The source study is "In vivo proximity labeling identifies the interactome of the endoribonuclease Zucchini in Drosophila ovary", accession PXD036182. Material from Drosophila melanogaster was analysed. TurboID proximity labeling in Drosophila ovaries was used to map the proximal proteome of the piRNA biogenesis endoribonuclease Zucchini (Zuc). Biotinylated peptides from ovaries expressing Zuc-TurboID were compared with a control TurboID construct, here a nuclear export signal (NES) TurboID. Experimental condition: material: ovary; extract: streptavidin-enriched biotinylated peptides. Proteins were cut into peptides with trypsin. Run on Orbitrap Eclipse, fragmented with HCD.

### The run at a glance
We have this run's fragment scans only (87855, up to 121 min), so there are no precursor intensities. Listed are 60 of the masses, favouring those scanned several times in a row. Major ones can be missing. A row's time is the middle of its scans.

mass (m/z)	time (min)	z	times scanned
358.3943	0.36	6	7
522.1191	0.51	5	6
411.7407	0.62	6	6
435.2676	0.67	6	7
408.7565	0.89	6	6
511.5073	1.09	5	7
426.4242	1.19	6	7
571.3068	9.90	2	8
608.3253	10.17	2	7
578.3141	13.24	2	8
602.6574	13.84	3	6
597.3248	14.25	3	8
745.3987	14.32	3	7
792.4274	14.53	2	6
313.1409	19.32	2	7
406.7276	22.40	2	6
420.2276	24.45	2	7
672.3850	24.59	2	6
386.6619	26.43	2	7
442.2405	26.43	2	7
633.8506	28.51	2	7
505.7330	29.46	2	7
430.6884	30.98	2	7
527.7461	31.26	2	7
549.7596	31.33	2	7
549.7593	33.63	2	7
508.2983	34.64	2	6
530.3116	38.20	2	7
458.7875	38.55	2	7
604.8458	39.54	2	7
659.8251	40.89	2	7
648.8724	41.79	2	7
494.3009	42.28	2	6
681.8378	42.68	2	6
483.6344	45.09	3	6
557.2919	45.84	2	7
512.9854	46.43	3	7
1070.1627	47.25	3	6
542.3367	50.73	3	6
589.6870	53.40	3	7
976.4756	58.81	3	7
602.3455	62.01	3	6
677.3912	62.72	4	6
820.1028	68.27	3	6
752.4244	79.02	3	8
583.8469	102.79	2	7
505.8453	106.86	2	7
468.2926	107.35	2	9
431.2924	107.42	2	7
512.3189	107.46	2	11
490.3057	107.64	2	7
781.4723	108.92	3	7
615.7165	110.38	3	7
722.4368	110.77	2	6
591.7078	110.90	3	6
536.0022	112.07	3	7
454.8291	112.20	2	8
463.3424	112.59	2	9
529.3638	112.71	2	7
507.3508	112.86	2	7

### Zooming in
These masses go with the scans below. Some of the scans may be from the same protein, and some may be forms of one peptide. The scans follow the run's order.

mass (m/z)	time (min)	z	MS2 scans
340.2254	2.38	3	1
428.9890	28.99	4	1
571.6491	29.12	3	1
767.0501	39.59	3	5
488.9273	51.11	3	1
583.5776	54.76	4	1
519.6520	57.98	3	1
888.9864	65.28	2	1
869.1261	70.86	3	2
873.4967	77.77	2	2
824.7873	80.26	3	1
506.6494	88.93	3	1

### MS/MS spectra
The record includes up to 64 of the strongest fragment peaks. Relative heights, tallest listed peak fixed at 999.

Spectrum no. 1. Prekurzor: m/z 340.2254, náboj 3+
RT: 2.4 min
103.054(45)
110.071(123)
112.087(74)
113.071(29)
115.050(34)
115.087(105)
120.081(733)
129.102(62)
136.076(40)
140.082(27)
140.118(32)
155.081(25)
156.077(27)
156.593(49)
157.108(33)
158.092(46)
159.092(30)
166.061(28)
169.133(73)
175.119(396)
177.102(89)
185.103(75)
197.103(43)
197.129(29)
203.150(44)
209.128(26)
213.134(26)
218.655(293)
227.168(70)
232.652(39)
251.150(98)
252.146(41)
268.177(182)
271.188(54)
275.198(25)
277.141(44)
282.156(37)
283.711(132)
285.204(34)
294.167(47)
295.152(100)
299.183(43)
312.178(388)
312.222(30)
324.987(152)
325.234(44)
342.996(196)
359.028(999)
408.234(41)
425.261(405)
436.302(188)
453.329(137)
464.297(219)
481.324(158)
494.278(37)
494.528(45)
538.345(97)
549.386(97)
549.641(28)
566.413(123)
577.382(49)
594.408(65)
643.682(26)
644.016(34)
Candidates:
1. KRPVIIHR	99%
Source protein: threonine--tRNA ligase (ThrRS, Q9VKB0)
Annotation: 110.07 is H immonium, 112.09 is R-NH3 immonium, 156.59 is y2^2, 157.11 is y1-H2O, 158.09 is y1-NH3, 175.12 is y1, 213.13 is y3^2, 232.65 is b4-NH3^2, 268.18 is b2-NH3, 285.20 is b2, 294.17 is y2-H2O, 295.15 is y2-NH3, 312.18 is y2, 408.23 is y3-NH3, 425.26 is y3, 453.33 is a4, 464.30 is b4-NH3, 481.32 is b4, 538.35 is y4, 566.41 is a5, 577.38 is b5-NH3, 594.41 is b5

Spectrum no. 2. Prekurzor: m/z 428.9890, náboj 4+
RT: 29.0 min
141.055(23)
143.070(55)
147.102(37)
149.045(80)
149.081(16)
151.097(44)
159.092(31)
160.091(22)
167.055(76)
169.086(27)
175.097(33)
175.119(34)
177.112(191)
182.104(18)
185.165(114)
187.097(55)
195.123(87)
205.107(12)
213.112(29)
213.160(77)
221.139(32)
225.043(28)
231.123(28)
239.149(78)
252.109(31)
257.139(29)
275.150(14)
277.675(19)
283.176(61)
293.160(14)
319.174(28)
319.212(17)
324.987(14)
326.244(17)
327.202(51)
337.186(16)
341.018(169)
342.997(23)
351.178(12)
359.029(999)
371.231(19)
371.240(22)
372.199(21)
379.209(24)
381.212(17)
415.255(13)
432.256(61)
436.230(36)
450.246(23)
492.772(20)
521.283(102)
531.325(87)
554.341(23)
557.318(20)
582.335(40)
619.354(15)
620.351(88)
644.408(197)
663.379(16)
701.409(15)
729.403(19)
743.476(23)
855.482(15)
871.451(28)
Candidates:
1. TNRPLFLGGHVAFQR	90%
Source protein: Laminin subunit alpha (LanA, Q00174)
Annotation: 175.12 is y1, 372.20 is b3, 379.21 is y6^2, 436.23 is y8^2, 450.25 is y3, 492.77 is y9^2, 521.28 is y4, 554.34 is a5, 582.34 is b5, 620.35 is y5, 701.41 is a6, 729.40 is b6, 871.45 is y8

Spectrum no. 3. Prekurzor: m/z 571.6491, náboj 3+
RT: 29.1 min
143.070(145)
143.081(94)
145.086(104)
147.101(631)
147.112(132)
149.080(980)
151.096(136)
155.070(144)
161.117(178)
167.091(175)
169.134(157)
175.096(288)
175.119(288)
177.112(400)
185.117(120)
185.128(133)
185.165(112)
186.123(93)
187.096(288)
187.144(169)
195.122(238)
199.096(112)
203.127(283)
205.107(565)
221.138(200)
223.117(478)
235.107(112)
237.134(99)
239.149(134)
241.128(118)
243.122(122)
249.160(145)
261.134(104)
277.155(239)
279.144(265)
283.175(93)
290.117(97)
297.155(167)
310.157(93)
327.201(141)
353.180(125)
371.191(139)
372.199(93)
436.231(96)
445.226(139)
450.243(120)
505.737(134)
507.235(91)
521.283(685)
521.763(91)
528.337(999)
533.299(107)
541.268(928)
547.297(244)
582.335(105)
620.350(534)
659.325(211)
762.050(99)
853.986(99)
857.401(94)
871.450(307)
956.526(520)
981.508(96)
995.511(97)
The same neutral mass as scan 2, at another charge and at about the same time. Recurring here: scan 2's b3, b5, y1, y3, y4, y5, y8 and y8^2.
Candidates:
1. TNRPLFLGGHVAFQR	99%
Source protein: Laminin subunit alpha (LanA, Q00174)
Annotation: 175.12 is y1, 372.20 is b3, 436.23 is y8^2, 450.24 is y3, 521.28 is y4, 547.30 is b10^2, 582.34 is b5, 620.35 is y5, 871.45 is y8, 956.53 is b9

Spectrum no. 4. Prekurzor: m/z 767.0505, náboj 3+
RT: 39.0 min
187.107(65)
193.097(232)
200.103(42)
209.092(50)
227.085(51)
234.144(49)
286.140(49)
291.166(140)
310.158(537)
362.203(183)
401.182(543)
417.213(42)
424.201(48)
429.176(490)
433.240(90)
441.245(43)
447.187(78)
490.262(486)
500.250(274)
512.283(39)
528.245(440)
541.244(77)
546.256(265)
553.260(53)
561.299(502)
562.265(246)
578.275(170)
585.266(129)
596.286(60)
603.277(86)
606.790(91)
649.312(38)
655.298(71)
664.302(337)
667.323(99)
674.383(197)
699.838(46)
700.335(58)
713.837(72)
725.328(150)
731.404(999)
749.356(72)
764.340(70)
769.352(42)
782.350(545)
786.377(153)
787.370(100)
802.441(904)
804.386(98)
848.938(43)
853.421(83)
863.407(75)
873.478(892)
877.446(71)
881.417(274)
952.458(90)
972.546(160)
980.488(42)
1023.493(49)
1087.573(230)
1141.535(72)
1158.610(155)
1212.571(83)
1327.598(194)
Candidates: no reliable match

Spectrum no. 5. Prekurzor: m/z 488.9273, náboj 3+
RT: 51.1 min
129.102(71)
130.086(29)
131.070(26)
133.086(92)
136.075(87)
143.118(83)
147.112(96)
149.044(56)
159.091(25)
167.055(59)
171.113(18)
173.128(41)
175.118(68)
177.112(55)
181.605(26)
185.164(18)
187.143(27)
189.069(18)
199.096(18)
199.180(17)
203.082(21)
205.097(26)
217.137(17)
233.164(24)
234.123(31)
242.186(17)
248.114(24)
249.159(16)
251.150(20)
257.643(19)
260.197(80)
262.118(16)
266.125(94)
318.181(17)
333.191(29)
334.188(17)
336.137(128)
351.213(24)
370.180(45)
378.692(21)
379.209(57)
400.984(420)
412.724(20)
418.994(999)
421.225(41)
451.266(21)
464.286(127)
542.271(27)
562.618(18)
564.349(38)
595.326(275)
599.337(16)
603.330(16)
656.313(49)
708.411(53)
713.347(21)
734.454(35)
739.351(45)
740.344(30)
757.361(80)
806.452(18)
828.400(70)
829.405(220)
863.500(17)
Candidates:
1. GAHIYNTLMGFIK	99%
Source protein: threonine--tRNA ligase (ThrRS, Q9VKB0)
Annotation: 129.10 is y1-H2O, 130.09 is y1-NH3, 136.08 is Y immonium, 147.11 is y1, 242.19 is y2-H2O, 248.11 is b3-H2O, 260.20 is y2, 266.13 is b3, 318.18 is GFI internal, 336.14 is MGF internal, 351.21 is a4, 370.18 is b7-H2O^2, 379.21 is b4, 464.29 is y4, 542.27 is b5, 595.33 is y5, 656.31 is b6, 708.41 is y6, 739.35 is b7-H2O, 757.36 is b7

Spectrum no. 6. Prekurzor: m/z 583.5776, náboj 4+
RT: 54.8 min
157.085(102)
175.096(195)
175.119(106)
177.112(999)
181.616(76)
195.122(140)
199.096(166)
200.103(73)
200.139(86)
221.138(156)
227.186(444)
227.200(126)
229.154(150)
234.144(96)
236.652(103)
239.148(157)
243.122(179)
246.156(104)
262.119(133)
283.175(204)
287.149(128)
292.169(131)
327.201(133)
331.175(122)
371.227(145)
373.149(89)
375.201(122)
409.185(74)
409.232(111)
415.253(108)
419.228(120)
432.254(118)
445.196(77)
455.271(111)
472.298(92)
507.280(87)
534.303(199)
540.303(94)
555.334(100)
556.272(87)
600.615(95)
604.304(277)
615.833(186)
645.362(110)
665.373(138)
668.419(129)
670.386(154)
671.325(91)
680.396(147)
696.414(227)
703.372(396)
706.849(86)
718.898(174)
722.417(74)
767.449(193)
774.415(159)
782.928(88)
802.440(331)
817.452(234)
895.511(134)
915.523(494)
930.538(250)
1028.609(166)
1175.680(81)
Candidates:
1. IRNAQLAQFNFILVVGDKER	99%
Source protein: threonine--tRNA ligase (ThrRS, Q9VKB0)
Annotation: 175.12 is y1, 292.17 is b5^2, 375.20 is NFI internal, 409.19 is FNF internal, 432.25 is y3, 455.27 is b4, 604.30 is y5, 645.36 is y11^2, 668.42 is a6, 696.41 is b6, 703.37 is y6, 718.90 is y12^2, 767.45 is b7, 774.42 is y13-NH3^2, 782.93 is y13^2, 802.44 is y7, 895.51 is b8, 915.52 is y8, 1028.61 is y9, 1175.68 is y10

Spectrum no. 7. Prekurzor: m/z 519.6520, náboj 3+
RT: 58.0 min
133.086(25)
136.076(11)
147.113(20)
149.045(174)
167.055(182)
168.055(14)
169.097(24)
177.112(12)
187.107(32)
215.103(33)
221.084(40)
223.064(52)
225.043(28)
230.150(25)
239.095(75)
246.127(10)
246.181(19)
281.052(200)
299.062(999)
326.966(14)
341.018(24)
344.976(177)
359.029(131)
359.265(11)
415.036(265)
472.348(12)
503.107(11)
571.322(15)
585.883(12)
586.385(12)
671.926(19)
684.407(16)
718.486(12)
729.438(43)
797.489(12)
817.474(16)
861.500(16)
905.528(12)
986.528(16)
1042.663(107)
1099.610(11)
Candidates:
1. VDATKPNLFVILVK	90%
Source protein: Laminin subunit alpha (LanA, Q00174)
Annotation: 147.11 is y1, 187.11 is a2, 215.10 is b2, 246.18 is y2, 359.27 is y3, 472.35 is y4, 585.88 is y10^2, 586.39 is y10^2 isotope, 671.93 is y12^2, 718.49 is y6, 729.44 is y13^2, 986.53 is b9, 1042.66 is y9

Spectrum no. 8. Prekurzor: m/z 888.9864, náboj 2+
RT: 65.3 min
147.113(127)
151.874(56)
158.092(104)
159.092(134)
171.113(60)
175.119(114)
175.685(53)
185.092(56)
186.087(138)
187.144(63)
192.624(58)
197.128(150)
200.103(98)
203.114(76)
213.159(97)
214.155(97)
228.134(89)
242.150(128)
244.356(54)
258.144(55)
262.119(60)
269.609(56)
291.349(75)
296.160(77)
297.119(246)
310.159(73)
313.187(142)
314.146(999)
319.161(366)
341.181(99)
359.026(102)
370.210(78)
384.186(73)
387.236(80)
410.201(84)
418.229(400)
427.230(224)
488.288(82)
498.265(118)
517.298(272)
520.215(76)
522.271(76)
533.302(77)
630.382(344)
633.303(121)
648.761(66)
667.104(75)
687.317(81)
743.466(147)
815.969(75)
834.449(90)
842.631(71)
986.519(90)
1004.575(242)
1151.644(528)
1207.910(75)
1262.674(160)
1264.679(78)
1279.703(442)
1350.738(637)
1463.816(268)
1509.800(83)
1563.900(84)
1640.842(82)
Candidates:
1. NAQLAQFNFILVVGDK	99%
Source protein: threonine--tRNA ligase (ThrRS, Q9VKB0)
Annotation: 147.11 is y1, 158.09 is a2, 186.09 is b2, 200.10 is AQ internal, 213.16 is LV internal, 214.16 is QL-CO internal, 242.15 is QL internal, 262.12 is FN internal, 297.12 is b3-NH3, 313.19 is AQL internal, 314.15 is b3, 319.16 is y3, 410.20 is b4-NH3, 418.23 is y4, 427.23 is b4, 488.29 is NFIL internal, 498.27 is b5, 517.30 is y5, 522.27 is FNFI internal, 630.38 is y6, 743.47 is y7, 1004.58 is y9, 1151.64 is y10, 1262.67 is y11-NH3, 1279.70 is y11, 1350.74 is y12, 1463.82 is y13

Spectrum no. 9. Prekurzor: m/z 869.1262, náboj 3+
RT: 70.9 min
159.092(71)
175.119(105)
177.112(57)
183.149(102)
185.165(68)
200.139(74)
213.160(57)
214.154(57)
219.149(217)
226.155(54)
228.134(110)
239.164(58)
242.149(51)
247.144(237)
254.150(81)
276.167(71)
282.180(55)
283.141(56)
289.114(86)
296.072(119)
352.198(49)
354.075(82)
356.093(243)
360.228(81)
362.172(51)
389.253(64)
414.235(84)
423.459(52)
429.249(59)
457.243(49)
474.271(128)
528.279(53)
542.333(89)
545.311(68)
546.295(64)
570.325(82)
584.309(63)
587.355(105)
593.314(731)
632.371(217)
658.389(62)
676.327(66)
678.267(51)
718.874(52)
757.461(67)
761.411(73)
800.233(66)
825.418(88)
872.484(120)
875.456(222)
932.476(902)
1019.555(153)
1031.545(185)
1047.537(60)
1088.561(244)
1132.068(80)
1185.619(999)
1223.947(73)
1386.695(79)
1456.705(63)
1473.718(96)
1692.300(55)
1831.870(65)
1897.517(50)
Candidates:
1. FVINIAVDFISSNPGVGNEGSVITR	99%
Source protein: Laminin subunit alpha (LanA, Q00174)
Annotation: 175.12 is y1, 185.17 is VI-CO internal, 200.14 is IN-CO internal, 213.16 is VI internal, 219.15 is a2, 228.13 is IN internal, 247.14 is b2, 254.15 is PGV internal, 276.17 is y2, 289.11 is SSN internal, 360.23 is b3, 362.17 is VDF internal, 389.25 is y3, 457.24 is b4-NH3, 474.27 is b4, 570.33 is b5-NH3, 584.31 is y12-H2O^2, 587.36 is b5, 593.31 is y12^2, 632.37 is y6, 658.39 is b6, 757.46 is b7, 761.41 is y7, 872.48 is b8, 875.46 is y8, 932.48 is y9, 1019.56 is b9, 1031.55 is y10, 1088.56 is y11, 1185.62 is y12, 1386.70 is y14, 1456.71 is y15-NH3, 1473.72 is y15, 1831.87 is y18-NH3

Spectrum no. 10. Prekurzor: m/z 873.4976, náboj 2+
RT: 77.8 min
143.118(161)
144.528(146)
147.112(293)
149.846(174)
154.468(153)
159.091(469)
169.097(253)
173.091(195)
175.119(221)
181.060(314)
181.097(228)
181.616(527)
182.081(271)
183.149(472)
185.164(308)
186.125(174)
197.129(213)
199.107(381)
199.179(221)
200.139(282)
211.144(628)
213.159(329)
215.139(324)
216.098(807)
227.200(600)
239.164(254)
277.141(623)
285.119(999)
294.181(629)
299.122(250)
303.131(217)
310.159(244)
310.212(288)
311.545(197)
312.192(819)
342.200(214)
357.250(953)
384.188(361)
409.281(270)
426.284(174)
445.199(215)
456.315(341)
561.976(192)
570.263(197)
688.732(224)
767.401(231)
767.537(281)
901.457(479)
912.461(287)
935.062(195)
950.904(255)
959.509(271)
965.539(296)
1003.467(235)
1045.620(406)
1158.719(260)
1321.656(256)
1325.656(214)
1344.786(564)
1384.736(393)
Candidates:
1. SQSVWLDYLVVVPLK	99%
Source protein: Laminin subunit alpha (LanA, Q00174)
Annotation: 147.11 is y1, 159.09 is W immonium, 216.10 is b2, 285.12 is b3-H2O, 303.13 is b3, 310.21 is VPL internal, 357.25 is y3, 384.19 is b4-H2O, 409.28 is VVPL internal, 456.32 is y4, 570.26 is b5-H2O, 767.54 is y7, 1045.62 is y9, 1158.72 is y10, 1344.79 is y11

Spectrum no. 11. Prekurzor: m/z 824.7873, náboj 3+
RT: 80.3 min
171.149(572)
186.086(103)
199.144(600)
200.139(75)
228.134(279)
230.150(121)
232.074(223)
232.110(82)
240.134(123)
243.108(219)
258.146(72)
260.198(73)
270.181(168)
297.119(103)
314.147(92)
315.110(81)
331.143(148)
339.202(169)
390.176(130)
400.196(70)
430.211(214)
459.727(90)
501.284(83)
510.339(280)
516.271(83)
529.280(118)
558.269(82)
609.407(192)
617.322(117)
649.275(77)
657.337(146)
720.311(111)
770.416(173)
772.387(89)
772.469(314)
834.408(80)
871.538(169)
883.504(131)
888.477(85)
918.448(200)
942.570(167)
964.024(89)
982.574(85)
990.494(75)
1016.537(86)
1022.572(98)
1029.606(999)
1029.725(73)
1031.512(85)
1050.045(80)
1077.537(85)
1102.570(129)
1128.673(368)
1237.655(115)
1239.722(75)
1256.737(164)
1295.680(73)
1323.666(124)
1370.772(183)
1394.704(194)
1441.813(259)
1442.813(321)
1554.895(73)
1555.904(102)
Candidates:
1. VVAC(cam)VQNFIANQVSAVYVHLIK	99%
Source protein: isoleucine--tRNA ligase (CG5414-RA, C4XVL0)
Annotation: 171.15 is a2, 186.09 is AN internal, 199.14 is b2, 200.14 is VQ-CO internal, 228.13 is VQ internal, 232.07 is AC(cam) internal, 240.13 is VSA-H2O internal, 243.11 is QN internal, 258.15 is VSA internal, 260.20 is y2, 270.18 is b3, 314.15 is ANQ internal, 331.14 is VAC(cam) internal, 390.18 is QNF internal, 400.20 is YVH internal, 430.21 is b4, 501.28 is a5, 510.34 is y4, 529.28 is b5, 609.41 is y5, 657.34 is b6, 772.47 is y6, 871.54 is y7, 918.45 is b8, 942.57 is y8, 964.02 is y17-NH3^2, 1029.61 is y9, 1102.57 is b10, 1128.67 is y10, 1256.74 is y11, 1370.77 is y12, 1441.81 is y13, 1442.81 is y13 isotope, 1554.90 is y14, 1555.90 is y14 isotope

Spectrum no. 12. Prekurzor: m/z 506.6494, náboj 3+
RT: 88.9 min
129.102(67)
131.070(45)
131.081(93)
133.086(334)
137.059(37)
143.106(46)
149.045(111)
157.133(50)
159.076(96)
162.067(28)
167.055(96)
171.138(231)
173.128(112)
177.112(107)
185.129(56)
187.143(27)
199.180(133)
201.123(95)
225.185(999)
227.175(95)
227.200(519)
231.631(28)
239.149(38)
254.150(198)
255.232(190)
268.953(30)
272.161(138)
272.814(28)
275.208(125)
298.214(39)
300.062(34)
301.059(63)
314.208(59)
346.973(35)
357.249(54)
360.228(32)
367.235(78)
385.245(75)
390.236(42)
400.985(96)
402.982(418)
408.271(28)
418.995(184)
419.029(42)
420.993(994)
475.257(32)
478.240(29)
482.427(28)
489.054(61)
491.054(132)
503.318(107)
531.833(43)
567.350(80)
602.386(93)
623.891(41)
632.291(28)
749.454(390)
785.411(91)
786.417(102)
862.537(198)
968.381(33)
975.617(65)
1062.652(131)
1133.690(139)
Candidates:
1. ASLLASIIFVLDKK	99%
Source protein: GH25683p (Dmel\CG4239, Q9VXG9)
Annotation: 129.10 is y1-H2O, 131.08 is a2, 159.08 is b2, 254.15 is b3-H2O, 272.16 is b3, 275.21 is y2, 298.21 is LLA internal, 314.21 is SLL internal, 357.25 is a4, 360.23 is IFV internal, 367.24 is b4-H2O, 385.25 is b4, 390.24 is y3, 475.26 is FVLD internal, 503.32 is y4, 531.83 is y9^2, 567.35 is y10^2, 602.39 is y5, 623.89 is y11^2, 749.45 is y6, 862.54 is y7, 975.62 is y8, 1062.65 is y9, 1133.69 is y10

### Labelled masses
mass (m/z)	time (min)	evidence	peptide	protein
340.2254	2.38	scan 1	KRPVIIHR	ThrRS
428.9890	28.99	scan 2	TNRPLFLGGHVAFQR	LanA
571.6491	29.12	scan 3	TNRPLFLGGHVAFQR	LanA
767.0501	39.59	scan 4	unknown	-
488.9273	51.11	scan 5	GAHIYNTLMGFIK	ThrRS
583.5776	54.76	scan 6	IRNAQLAQFNFILVVGDKER	ThrRS
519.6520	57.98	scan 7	VDATKPNLFVILVK	LanA
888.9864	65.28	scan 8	NAQLAQFNFILVVGDK	ThrRS
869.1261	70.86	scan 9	FVINIAVDFISSNPGVGNEGSVITR	LanA
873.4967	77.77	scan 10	SQSVWLDYLVVVPLK	LanA
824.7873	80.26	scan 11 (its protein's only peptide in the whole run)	VVAC(cam)VQNFIANQVSAVYVHLIK	isoleucine--tRNA ligase (C4XVL0) (rests on one peptide)
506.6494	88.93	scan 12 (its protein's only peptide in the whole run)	ASLLASIIFVLDKK	GH25683p (Q9VXG9) (rests on one peptide)

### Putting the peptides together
- Scans 1, 5, 6 and 8: 4 peptides of threonine--tRNA ligase (ThrRS, Q9VKB0). These scans cover residues 375-387, 609-616 and 687-706 of its 747 residues.
- Scans 2, 3, 7, 9 and 10: 4 peptides of Laminin subunit alpha (LanA, Q00174). These scans cover residues 1229-1242, 1306-1320 and 3630-3669 of its 3712 residues.